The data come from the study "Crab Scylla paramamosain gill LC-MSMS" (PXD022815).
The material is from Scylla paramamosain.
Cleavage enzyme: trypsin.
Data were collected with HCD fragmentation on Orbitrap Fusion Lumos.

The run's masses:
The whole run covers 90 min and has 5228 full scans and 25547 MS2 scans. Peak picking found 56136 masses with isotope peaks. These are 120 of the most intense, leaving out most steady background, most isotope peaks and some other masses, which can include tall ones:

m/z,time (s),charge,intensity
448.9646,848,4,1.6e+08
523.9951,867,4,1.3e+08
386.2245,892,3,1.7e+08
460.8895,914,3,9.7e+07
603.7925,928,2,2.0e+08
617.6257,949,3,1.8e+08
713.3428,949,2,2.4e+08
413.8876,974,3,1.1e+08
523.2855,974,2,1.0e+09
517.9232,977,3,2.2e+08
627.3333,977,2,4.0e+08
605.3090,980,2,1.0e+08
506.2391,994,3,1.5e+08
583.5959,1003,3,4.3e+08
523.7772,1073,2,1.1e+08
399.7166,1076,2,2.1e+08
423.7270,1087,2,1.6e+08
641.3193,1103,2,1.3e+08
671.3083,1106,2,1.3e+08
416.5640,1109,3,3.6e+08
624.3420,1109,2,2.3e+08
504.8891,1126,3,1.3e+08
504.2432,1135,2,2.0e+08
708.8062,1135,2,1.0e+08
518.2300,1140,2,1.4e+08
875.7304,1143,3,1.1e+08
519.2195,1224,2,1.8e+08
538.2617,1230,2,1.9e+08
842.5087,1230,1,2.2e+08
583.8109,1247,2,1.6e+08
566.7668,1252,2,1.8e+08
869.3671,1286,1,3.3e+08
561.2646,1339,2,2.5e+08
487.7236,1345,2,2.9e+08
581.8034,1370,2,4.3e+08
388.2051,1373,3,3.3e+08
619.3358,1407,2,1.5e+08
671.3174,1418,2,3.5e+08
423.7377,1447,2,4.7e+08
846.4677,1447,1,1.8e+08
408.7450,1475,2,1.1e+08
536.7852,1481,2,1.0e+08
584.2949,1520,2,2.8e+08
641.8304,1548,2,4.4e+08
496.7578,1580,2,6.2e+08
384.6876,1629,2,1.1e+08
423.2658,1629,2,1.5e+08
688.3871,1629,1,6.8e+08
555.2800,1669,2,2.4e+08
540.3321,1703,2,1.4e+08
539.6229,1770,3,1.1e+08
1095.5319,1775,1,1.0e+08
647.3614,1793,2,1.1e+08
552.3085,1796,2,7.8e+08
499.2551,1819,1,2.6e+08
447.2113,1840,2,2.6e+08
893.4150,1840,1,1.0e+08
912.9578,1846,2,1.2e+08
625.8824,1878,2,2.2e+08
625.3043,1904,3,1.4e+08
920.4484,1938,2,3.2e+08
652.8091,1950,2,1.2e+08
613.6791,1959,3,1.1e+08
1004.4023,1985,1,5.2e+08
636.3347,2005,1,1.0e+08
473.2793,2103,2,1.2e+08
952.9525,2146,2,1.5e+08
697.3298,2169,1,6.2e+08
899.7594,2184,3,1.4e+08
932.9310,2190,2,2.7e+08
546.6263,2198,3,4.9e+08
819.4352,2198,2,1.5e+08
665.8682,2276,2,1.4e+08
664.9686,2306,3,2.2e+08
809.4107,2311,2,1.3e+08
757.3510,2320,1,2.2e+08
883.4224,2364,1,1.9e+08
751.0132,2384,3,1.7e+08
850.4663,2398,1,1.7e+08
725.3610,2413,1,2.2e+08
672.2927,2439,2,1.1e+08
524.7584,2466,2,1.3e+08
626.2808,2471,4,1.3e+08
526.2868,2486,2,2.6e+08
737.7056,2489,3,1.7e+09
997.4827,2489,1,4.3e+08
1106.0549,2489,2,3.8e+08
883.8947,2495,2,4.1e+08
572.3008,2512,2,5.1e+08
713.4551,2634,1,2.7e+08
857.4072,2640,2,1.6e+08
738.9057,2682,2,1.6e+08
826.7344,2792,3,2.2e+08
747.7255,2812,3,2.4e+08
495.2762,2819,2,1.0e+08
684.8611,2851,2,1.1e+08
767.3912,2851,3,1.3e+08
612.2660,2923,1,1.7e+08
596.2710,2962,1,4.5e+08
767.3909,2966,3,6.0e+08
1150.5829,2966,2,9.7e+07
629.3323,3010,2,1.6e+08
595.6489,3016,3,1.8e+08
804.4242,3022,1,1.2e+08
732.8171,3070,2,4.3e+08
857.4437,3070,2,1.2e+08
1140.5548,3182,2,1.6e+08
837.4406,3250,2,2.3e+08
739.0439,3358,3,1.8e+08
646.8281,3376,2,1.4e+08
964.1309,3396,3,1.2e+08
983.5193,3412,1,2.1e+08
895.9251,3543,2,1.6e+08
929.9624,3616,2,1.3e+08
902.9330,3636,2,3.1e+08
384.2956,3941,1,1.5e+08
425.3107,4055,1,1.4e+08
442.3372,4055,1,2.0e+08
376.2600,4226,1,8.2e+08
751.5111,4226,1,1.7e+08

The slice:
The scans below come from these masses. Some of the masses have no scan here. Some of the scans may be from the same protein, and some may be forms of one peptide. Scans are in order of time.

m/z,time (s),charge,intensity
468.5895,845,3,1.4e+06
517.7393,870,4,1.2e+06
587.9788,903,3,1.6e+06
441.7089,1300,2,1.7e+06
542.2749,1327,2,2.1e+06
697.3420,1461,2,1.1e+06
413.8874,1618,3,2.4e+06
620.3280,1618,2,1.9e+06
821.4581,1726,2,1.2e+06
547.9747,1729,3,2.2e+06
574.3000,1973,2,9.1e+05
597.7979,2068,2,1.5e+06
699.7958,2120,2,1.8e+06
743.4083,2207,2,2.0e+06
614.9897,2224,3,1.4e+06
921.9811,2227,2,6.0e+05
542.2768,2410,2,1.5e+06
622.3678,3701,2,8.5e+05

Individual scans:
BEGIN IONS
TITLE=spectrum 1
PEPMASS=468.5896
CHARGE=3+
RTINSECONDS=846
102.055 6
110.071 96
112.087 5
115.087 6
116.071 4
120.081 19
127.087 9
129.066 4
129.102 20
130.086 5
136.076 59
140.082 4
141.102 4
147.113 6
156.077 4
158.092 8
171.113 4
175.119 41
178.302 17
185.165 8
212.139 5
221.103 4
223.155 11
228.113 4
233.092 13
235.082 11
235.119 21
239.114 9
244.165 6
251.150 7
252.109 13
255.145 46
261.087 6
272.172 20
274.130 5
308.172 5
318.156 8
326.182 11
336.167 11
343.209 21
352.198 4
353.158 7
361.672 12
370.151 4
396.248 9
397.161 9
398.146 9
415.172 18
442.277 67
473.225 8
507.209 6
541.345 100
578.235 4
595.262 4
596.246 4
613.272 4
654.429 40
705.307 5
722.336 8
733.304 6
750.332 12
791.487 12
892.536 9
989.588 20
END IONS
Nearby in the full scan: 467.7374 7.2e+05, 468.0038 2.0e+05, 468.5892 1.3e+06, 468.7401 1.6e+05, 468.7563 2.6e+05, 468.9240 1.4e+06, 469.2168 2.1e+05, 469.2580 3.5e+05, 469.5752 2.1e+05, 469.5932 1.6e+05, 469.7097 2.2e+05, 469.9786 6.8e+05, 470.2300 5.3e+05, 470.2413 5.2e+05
Assignment: YNHPTHIVVAPR, probability 0.99
Marked peaks: 175.119 is y1, 272.172 is y2, 343.209 is y3, 442.277 is y4, 541.345 is y5, 654.429 is y6, 791.487 is y7, 396.248 is y7^2+, 892.536 is y8, 989.588 is y9, 415.172 is b3, 613.272 is b5, 750.332 is b6, 158.092 is y1-17, 255.145 is y2-17, 326.182 is y3-17, 261.087 is b2-17, 397.161 is b3-18, 398.146 is b3-17, 595.262 is b5-18, 596.246 is b5-17, 733.304 is b6-17, 722.336 is a6, 171.113 is int. VA, 221.103 is int. TH-18, 223.155 is int. HI-28, 235.119 is int. HP, 239.114 is int. TH, 251.150 is int. HI, 252.109 is int. NH, 318.156 is int. HPT-18, 336.167 is int. HPT, 352.198 is int. THI, 473.225 is int. HPTH, 110.071 is H immonium, 112.087 is R-17 immonium, 136.076 is Y immonium

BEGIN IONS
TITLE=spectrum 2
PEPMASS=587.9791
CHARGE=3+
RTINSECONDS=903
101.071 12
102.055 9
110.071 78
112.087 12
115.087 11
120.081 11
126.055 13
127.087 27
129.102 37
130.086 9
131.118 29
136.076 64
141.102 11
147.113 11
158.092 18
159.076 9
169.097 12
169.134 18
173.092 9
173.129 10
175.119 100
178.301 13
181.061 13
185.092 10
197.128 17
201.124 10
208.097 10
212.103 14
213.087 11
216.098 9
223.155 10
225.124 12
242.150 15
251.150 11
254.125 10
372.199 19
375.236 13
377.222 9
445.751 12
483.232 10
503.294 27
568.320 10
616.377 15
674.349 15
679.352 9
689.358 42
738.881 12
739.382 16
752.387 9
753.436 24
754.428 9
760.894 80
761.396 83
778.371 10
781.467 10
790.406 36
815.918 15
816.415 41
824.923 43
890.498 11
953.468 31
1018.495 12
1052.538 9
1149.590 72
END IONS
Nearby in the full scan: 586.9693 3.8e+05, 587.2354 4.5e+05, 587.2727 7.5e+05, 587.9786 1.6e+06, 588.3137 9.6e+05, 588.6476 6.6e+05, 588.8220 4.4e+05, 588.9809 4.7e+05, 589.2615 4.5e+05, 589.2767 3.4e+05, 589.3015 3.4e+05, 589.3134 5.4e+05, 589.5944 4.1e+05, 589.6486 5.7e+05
Assignment: IQTNRPVYTGEQTVR, probability 0.99
Marked peaks: 175.119 is y1, 375.236 is y3, 503.294 is y4, 689.358 is y6, 790.406 is y7, 953.468 is y8, 1052.538 is y9, 1149.590 is y10, 760.894 is y13^2+, 824.923 is y14^2+, 242.150 is b2, 158.092 is y1-17, 752.387 is y13-17^2+, 815.918 is y14-18^2+, 816.415 is y14-17^2+, 225.124 is b2-17, 159.076 is int. TG, 169.134 is int. PV-28, 173.129 is int. TV-28, 197.128 is int. PV, 201.124 is int. TV, 216.098 is int. TN, 372.199 is int. TNR, 101.071 is Q immonium, 102.055 is E immonium, 112.087 is R-17 immonium, 136.076 is Y immonium, 761.396 is y13^2+ isotope

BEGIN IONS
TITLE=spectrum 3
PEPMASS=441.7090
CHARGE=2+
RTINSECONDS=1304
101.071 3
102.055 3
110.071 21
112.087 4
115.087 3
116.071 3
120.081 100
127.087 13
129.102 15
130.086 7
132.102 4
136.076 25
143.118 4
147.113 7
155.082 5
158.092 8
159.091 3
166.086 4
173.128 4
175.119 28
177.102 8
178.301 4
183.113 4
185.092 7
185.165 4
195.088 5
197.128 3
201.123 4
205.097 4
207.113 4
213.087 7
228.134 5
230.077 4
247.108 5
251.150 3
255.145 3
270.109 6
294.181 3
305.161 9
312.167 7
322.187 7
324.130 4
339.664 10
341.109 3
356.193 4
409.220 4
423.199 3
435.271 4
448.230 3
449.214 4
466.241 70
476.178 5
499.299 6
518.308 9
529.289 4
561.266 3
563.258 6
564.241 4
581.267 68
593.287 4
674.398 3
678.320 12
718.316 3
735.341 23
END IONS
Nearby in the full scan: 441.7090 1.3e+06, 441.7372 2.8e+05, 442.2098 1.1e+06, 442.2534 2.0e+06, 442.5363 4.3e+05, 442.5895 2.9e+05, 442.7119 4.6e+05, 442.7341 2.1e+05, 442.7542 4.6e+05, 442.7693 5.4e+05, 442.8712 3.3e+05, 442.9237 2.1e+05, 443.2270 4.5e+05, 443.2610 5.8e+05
Assignment: FGPDGSFR, probability 0.99
Marked peaks: 175.119 is y1, 322.187 is y2, 409.220 is y3, 466.241 is y4, 581.267 is y5, 678.320 is y6, 339.664 is y6^2+, 735.341 is y7, 205.097 is b2, 158.092 is y1-17, 305.161 is y2-17, 448.230 is y4-18, 449.214 is y4-17, 563.258 is y5-18, 564.241 is y5-17, 718.316 is y7-17, 177.102 is a2, 127.087 is int. GP-28, 155.082 is int. GP, 185.092 is int. PD-28, 213.087 is int. PD, 270.109 is int. GPD, 112.087 is R-17 immonium, 120.081 is F immonium

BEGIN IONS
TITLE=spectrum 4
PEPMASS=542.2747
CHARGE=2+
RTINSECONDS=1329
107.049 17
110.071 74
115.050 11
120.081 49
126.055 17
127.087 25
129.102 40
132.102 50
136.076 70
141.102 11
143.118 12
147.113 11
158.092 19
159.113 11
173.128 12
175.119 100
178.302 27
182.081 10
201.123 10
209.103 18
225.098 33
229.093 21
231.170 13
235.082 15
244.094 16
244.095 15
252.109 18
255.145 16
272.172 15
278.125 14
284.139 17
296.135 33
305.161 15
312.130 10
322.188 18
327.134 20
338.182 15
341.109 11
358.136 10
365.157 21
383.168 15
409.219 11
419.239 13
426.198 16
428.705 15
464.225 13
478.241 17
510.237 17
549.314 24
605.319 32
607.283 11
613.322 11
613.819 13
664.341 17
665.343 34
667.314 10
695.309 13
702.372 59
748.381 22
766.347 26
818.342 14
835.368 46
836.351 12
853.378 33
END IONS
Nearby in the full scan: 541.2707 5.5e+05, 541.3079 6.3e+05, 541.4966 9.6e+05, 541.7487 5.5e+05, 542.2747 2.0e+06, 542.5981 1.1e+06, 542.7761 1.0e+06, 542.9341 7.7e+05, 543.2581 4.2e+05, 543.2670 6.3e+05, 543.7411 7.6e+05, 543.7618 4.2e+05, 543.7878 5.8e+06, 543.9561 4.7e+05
Assignment: GGNELSHASVL, probability 0.99
Marked peaks: 132.102 is y1, 231.170 is y2, 115.050 is b2, 229.093 is b3, 358.136 is b4, 695.309 is b7, 766.347 is b8, 853.378 is b9, 341.109 is b4-17, 835.368 is b9-18, 836.351 is b9-17, 667.314 is a7, 278.125 is int. SHA-18, 296.135 is int. SHA, 338.182 is int. LSH, 383.168 is int. SHAS, 409.219 is int. LSHA, 110.071 is H immonium

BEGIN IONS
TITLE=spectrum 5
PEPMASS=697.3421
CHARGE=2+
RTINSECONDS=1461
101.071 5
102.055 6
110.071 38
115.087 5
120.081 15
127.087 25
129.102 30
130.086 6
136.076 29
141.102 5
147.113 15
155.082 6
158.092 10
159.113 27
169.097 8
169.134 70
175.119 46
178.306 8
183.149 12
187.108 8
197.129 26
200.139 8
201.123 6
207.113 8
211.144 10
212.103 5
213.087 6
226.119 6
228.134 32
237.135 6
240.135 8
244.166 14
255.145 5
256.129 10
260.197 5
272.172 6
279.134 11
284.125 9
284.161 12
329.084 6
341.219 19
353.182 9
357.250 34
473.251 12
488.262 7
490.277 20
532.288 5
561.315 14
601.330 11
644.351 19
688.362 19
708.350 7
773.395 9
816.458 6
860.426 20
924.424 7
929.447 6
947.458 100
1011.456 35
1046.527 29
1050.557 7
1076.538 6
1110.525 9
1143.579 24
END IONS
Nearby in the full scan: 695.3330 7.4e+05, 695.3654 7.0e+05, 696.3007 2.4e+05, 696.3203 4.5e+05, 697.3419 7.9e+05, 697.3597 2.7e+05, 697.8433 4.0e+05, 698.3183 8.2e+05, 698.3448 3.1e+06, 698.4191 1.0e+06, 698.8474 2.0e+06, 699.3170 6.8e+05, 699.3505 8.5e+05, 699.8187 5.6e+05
Assignment: SVPVSSEM[Oxidation]APAFR, probability 0.99
Marked peaks: 175.119 is y1, 490.277 is y4, 561.315 is y5, 708.350 is y6, 924.424 is y8, 1011.456 is y9, 1110.525 is y10, 187.108 is b2, 284.161 is b3, 158.092 is y1-17, 473.251 is y4-17, 644.351 is y6-64, 773.395 is y7-64, 860.426 is y8-64, 947.458 is y9-64, 1046.527 is y10-64, 1143.579 is y11-64, 169.097 is b2-18, 159.113 is a2, 240.135 is int. APA, 102.055 is E immonium, 120.081 is F immonium

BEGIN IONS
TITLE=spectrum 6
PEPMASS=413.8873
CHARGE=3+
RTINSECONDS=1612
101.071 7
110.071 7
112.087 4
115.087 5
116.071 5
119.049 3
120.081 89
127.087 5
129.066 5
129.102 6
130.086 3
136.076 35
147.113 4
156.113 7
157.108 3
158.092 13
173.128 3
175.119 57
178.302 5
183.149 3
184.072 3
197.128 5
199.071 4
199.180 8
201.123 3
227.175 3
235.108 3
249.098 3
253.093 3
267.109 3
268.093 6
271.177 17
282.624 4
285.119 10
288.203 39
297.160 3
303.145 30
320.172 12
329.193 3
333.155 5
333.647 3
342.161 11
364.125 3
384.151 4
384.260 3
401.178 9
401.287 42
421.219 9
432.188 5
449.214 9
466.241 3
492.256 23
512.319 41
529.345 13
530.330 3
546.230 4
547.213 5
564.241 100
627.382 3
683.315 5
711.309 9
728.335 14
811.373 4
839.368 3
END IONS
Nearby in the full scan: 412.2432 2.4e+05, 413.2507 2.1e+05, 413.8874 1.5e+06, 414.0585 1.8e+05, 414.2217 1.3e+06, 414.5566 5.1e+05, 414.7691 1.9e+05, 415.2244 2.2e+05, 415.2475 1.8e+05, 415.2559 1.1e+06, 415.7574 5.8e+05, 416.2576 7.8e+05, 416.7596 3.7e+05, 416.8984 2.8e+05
Assignment: YREDFQLLR, probability 0.99
Marked peaks: 175.119 is y1, 288.203 is y2, 401.287 is y3, 529.345 is y4, 320.172 is b2, 449.214 is b3, 564.241 is b4, 282.624 is b4^2+, 711.309 is b5, 839.368 is b6, 157.108 is y1-18, 158.092 is y1-17, 271.177 is y2-17, 384.260 is y3-17, 512.319 is y4-17, 303.145 is b2-17, 432.188 is b3-17, 546.230 is b4-18, 547.213 is b4-17, 421.219 is a3, 683.315 is a5, 811.373 is a6, 199.180 is int. LL-28, 227.175 is int. LL, 401.178 is int. RED, 101.071 is Q immonium, 112.087 is R-17 immonium, 120.081 is F immonium, 136.076 is Y immonium

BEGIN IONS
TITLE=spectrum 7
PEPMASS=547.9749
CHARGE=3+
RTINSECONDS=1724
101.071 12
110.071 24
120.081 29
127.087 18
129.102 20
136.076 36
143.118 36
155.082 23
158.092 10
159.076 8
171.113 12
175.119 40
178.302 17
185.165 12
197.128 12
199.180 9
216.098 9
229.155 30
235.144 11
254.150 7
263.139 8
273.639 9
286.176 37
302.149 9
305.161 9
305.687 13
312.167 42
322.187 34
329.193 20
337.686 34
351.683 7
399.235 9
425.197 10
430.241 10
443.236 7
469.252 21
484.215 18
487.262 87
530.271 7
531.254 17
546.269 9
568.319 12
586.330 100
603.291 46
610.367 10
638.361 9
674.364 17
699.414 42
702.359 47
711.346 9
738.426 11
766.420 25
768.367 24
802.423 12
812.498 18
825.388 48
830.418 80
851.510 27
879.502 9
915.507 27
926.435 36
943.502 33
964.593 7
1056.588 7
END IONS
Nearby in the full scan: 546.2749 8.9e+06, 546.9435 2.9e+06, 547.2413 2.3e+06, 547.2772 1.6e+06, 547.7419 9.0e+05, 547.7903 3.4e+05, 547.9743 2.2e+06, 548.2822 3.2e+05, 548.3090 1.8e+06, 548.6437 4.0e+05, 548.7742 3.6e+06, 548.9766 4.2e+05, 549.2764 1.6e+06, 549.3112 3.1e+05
Assignment: RLEM[Oxidation]GVQIIVGTPGR, probability 0.99
Marked peaks: 175.119 is y1, 329.193 is y3, 430.241 is y4, 487.262 is y5, 586.330 is y6, 699.414 is y7, 812.498 is y8, 399.235 is b3, 546.269 is b4, 273.639 is b4^2+, 603.291 is b5, 302.149 is b5^2+, 702.359 is b6, 351.683 is b6^2+, 830.418 is b7, 943.502 is b8, 1056.588 is b9, 158.092 is y1-17, 312.167 is y3-17, 469.252 is y5-18, 568.319 is y6-18, 127.087 is b2-17^2+, 638.361 is b6-64, 766.420 is b7-64, 879.502 is b8-64, 674.364 is a6, 802.423 is a7, 915.507 is a8, 155.082 is int. PG, 159.076 is int. GT, 101.071 is Q immonium

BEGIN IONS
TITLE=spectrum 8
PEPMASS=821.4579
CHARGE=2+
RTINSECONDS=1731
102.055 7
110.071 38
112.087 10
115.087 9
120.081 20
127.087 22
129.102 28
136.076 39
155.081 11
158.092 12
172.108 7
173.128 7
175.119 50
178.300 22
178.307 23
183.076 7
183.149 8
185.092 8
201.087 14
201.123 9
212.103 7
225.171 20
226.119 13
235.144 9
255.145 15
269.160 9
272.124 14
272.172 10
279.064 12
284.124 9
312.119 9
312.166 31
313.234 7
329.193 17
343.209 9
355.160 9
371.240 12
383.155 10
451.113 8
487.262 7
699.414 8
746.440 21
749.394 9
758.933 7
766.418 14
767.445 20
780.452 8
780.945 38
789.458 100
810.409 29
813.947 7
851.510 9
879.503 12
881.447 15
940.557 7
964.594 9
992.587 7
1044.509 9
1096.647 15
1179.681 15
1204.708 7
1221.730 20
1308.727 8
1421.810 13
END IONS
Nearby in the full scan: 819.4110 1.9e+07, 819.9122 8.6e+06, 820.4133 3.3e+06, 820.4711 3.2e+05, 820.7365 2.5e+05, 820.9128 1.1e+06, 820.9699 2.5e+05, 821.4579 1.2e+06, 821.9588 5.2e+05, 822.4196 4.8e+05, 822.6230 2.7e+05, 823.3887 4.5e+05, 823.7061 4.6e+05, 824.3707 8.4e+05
The same neutral mass as scan 7, in a different charge state and at about the same time. Recurring here: scan 7's y1, y3, y5 and y7.
Assignment: RLEM[Oxidation]GVQIIVGTPGR, probability 0.85
Marked peaks: 175.119 is y1, 329.193 is y3, 487.262 is y5, 699.414 is y7, 940.557 is y9, 1096.647 is y11, 158.092 is y1-17, 312.166 is y3-17, 1179.681 is y12-64, 1308.727 is y13-64, 1421.810 is y14-64, 766.418 is b7-64, 879.503 is b8-64, 992.587 is b9-64, 371.240 is a3, 789.458 is prec-64^2+, 102.055 is E immonium, 112.087 is R-17 immonium

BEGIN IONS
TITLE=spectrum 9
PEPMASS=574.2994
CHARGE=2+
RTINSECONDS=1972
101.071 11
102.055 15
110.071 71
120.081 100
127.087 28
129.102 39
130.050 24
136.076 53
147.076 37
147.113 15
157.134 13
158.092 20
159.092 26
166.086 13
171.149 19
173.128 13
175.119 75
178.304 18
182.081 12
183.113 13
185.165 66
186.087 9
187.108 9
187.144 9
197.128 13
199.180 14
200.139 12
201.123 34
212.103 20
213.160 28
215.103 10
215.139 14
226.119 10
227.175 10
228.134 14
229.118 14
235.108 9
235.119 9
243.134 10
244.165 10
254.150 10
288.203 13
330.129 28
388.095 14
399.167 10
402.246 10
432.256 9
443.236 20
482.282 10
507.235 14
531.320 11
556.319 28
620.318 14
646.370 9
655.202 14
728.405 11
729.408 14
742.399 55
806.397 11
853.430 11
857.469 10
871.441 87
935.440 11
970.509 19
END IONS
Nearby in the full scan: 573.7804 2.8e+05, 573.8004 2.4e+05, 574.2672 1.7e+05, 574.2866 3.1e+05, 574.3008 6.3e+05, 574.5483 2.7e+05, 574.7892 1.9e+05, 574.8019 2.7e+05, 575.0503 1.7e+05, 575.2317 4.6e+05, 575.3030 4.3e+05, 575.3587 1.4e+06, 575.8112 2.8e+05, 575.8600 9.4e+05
Assignment: IVEWLNAM[Oxidation]R, probability 0.99
Marked peaks: 175.119 is y1, 507.235 is y4, 620.318 is y5, 806.397 is y6, 935.440 is y7, 213.160 is b2, 158.092 is y1-17, 443.236 is y4-64, 556.319 is y5-64, 742.399 is y6-64, 871.441 is y7-64, 970.509 is y8-64, 185.165 is a2, 102.055 is E immonium, 159.092 is W immonium

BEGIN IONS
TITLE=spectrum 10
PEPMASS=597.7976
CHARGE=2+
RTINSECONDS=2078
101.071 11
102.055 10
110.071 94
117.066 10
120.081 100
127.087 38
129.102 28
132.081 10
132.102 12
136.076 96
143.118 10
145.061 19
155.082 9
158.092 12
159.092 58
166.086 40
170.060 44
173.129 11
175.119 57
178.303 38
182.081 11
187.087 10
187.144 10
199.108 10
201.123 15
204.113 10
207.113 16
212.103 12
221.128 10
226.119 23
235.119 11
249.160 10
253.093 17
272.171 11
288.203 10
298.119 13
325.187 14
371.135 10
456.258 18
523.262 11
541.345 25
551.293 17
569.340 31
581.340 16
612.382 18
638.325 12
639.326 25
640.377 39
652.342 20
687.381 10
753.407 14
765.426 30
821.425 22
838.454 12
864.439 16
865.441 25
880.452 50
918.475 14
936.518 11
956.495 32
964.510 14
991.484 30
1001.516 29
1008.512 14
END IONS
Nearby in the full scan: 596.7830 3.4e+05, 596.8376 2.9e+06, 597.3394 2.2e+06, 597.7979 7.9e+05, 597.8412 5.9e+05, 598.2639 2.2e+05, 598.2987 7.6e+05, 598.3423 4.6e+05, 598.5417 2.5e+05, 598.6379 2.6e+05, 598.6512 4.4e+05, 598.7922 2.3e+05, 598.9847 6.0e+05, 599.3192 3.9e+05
Assignment: WQDLTTGAFR, probability 0.99
Marked peaks: 175.119 is y1, 551.293 is y5, 652.342 is y6, 765.426 is y7, 880.452 is y8, 1008.512 is y9, 158.092 is y1-17, 991.484 is y9-17, 298.119 is b2-17, 101.071 is Q immonium, 120.081 is F immonium, 159.092 is W immonium

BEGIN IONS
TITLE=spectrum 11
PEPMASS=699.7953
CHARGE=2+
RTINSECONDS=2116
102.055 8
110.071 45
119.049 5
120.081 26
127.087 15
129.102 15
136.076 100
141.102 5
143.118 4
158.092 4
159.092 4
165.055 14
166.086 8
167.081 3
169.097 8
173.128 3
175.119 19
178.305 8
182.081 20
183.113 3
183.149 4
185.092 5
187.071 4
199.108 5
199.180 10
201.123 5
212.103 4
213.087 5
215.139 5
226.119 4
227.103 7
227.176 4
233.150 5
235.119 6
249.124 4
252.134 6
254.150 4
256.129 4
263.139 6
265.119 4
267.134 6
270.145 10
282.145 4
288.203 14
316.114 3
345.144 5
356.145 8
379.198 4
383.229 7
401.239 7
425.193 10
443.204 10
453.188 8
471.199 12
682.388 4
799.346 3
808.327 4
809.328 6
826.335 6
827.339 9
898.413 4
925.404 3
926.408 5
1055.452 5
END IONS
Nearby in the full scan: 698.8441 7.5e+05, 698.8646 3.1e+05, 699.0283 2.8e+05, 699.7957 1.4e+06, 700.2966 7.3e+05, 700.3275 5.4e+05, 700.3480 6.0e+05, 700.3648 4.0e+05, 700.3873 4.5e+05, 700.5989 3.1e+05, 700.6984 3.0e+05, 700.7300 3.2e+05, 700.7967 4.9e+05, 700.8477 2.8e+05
Assignment: EGFHPEEVEYY, probability 0.90
Marked peaks: 182.081 is y1, 345.144 is y2, 187.071 is b2, 471.199 is b4, 826.335 is b7, 925.404 is b8, 453.188 is b4-18, 808.327 is b7-18, 102.055 is a1, 443.204 is a4, 199.108 is int. PE-28, 227.103 is int. PE, 235.119 is int. HP, 356.145 is int. PEE, 110.071 is H immonium, 120.081 is F immonium, 136.076 is Y immonium

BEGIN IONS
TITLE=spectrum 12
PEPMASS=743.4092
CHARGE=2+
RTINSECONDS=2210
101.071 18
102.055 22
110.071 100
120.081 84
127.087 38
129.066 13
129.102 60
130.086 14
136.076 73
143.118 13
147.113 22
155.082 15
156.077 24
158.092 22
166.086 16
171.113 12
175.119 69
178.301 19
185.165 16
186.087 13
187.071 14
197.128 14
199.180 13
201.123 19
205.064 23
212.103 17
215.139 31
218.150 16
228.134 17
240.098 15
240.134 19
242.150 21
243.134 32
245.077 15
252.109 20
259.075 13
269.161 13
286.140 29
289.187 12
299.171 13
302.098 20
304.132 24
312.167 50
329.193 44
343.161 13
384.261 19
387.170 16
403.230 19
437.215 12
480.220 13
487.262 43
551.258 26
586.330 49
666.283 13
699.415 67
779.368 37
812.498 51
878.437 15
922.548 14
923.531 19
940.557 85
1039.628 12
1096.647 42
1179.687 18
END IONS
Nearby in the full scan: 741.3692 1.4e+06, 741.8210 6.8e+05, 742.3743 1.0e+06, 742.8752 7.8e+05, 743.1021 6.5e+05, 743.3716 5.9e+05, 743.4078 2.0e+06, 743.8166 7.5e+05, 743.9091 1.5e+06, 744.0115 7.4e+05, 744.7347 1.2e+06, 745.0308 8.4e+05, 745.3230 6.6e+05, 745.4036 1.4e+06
Compared with scan 8, the neutral mass is about 156.10 Da lighter. The peaks in common include scan 8's y1, y3, y5, y7, y9 and y11.
Assignment: LEM[Oxidation]GVQIIVGTPGR, probability 0.99
Marked peaks: 175.119 is y1, 329.193 is y3, 487.262 is y5, 586.330 is y6, 699.415 is y7, 812.498 is y8, 940.557 is y9, 1039.628 is y10, 1096.647 is y11, 243.134 is b2, 158.092 is y1-17, 312.167 is y3-17, 922.548 is y9-18, 923.531 is y9-17, 1179.687 is y12-64, 215.139 is a2, 304.132 is int. M[Oxidation]GV, 101.071 is Q immonium, 102.055 is E immonium

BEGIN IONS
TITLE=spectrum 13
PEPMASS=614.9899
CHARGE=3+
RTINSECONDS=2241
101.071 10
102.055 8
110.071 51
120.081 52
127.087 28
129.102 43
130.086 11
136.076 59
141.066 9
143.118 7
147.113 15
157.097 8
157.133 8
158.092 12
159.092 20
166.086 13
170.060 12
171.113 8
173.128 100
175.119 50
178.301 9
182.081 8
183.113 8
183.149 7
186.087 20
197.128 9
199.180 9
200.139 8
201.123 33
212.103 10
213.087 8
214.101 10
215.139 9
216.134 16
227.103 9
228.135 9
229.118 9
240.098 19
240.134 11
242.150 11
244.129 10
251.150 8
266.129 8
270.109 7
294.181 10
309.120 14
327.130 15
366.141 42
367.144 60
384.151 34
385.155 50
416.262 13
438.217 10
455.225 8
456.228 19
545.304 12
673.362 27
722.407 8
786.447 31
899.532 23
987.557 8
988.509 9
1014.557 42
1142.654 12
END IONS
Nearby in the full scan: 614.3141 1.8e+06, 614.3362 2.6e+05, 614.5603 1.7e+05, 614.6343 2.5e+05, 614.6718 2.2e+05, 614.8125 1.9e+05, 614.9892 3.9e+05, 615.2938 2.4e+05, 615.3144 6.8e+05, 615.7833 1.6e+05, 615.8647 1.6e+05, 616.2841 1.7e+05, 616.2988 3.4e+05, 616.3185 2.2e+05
Assignment: SIANADEKDILQEIQR, probability 0.99
Marked peaks: 175.119 is y1, 416.262 is y3, 545.304 is y4, 673.362 is y5, 786.447 is y6, 899.532 is y7, 1014.557 is y8, 1142.654 is y9, 201.123 is b2, 158.092 is y1-17, 183.113 is b2-18, 173.128 is a2, 101.071 is Q immonium, 102.055 is E immonium

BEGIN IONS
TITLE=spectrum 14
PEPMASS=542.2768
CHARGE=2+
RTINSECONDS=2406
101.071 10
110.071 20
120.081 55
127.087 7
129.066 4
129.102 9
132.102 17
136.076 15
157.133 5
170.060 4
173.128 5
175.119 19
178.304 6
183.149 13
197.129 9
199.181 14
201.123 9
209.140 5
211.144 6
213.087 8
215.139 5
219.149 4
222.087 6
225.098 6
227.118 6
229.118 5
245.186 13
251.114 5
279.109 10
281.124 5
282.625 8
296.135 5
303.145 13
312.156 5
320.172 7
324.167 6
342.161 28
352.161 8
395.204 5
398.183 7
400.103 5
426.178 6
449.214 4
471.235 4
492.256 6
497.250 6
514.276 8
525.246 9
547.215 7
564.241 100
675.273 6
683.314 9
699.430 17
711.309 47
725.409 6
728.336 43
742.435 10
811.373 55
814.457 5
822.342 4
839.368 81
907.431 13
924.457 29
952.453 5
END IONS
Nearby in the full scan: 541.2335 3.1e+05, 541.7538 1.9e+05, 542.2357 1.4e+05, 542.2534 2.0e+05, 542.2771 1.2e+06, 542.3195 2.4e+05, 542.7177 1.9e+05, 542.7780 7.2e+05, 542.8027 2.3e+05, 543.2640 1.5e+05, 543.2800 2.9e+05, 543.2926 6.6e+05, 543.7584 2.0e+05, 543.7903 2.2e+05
Against scan 6, this peptide measures about 156.10 Da lighter. Shared peaks include that scan's b2, b3, b4, b4^2+, b5 and b6. Moved by the same mass: scan 6's y2 to 132.102 (y1 here), y3 to 245.186 (y2 here).
Assignment: YREDFQLL, probability 0.99
Marked peaks: 132.102 is y1, 245.186 is y2, 320.172 is b2, 449.214 is b3, 564.241 is b4, 282.625 is b4^2+, 711.309 is b5, 839.368 is b6, 952.453 is b7, 303.145 is b2-17, 547.215 is b4-17, 822.342 is b6-17, 683.314 is a5, 811.373 is a6, 924.457 is a7, 101.071 is Q immonium, 120.081 is F immonium, 136.076 is Y immonium

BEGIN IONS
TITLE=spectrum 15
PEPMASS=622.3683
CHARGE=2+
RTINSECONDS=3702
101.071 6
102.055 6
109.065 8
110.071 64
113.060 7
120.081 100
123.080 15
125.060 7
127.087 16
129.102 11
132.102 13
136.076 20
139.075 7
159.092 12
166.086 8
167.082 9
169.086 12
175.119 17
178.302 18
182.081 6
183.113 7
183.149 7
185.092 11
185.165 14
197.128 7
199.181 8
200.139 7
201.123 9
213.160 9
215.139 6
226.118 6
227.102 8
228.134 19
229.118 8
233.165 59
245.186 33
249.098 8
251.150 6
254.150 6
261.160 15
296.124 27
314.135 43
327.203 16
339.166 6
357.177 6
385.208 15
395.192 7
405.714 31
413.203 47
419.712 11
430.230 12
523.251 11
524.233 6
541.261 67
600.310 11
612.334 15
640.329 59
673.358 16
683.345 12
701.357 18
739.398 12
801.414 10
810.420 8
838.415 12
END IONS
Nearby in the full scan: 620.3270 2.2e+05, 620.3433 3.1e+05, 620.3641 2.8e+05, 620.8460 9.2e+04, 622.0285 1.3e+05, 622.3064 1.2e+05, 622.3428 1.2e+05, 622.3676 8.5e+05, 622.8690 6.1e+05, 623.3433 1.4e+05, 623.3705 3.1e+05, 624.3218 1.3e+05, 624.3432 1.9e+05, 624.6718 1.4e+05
Assignment: FLPSEVQVVLL, probability 0.70
Marked peaks: 132.102 is y1, 245.186 is y2, 261.160 is b2, 673.358 is b6, 801.414 is b7, 233.165 is a2, 296.124 is int. PSE-18, 314.135 is int. PSE, 327.203 is int. VQV, 339.166 is int. EVQ-18, 357.177 is int. EVQ, 413.203 is int. PSEV, 541.261 is int. PSEVQ, 640.329 is int. PSEVQV, 101.071 is Q immonium, 102.055 is E immonium, 120.081 is F immonium

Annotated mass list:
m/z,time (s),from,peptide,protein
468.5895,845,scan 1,YNHPTHIVVAPR,CD109 antigen (A0AAW0TS21)
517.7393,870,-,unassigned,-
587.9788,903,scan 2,IQTNRPVYTGEQTVR,CD109 antigen (A0AAW0TS21)
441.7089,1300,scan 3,FGPDGSFR,CD109 antigen (A0AAW0TS21)
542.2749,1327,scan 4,GGNELSHASVL,CD109 antigen (A0AAW0TS21)
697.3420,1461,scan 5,SVPVSSEM[Oxidation]APAFR,CD109 antigen (A0AAW0TS21)
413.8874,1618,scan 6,YREDFQLLR,Uncharacterized protein (A0AAW0T7B0)
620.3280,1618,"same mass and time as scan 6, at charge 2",YREDFQLLR,Uncharacterized protein (A0AAW0T7B0)
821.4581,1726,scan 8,RLEM[Oxidation]GVQIIVGTPGR,Eukaryotic initiation factor 4A (A0AAW0U6S6)
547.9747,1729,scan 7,RLEM[Oxidation]GVQIIVGTPGR,Eukaryotic initiation factor 4A (A0AAW0U6S6)
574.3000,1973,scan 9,IVEWLNAM[Oxidation]R,CD109 antigen (A0AAW0TS21)
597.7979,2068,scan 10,WQDLTTGAFR,CD109 antigen (A0AAW0TS21)
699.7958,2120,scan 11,EGFHPEEVEYY,CD109 antigen (A0AAW0TS21)
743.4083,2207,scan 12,LEM[Oxidation]GVQIIVGTPGR,Eukaryotic initiation factor 4A (A0AAW0U6S6)
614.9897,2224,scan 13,SIANADEKDILQEIQR,Uncharacterized protein (A0AAW0TEE9)
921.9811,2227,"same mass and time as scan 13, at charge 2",SIANADEKDILQEIQR,Uncharacterized protein (A0AAW0TEE9)
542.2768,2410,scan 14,YREDFQLL,Uncharacterized protein (A0AAW0T7B0)
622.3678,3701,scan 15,FLPSEVQVVLL (uncertain),"Eukaryotic initiation factor 4A (A0AAW0U6S6), if the peptide is right"

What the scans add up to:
- Scans 1, 2, 3, 4, 5, 9, 10 and 11: 8 peptides of CD109 antigen (O3P69_012881, A0AAW0TS21). These scans cover residues 5-16, 112-126, 565-577, 647-657, 679-689, 1090-1097, 1145-1154 and 1323-1331 of its 1610 residues.
- Scans 6 and 14: 2 peptides of Uncharacterized protein (O3P69_015761, A0AAW0T7B0). These scans cover residues 107-115 of its 389 residues.
- Scans 7, 8 and 12: 2 peptides of Eukaryotic initiation factor 4A (O3P69_006592, A0AAW0U6S6). These scans cover residues 173-187 of its 432 residues. Scan 15 may belong here too.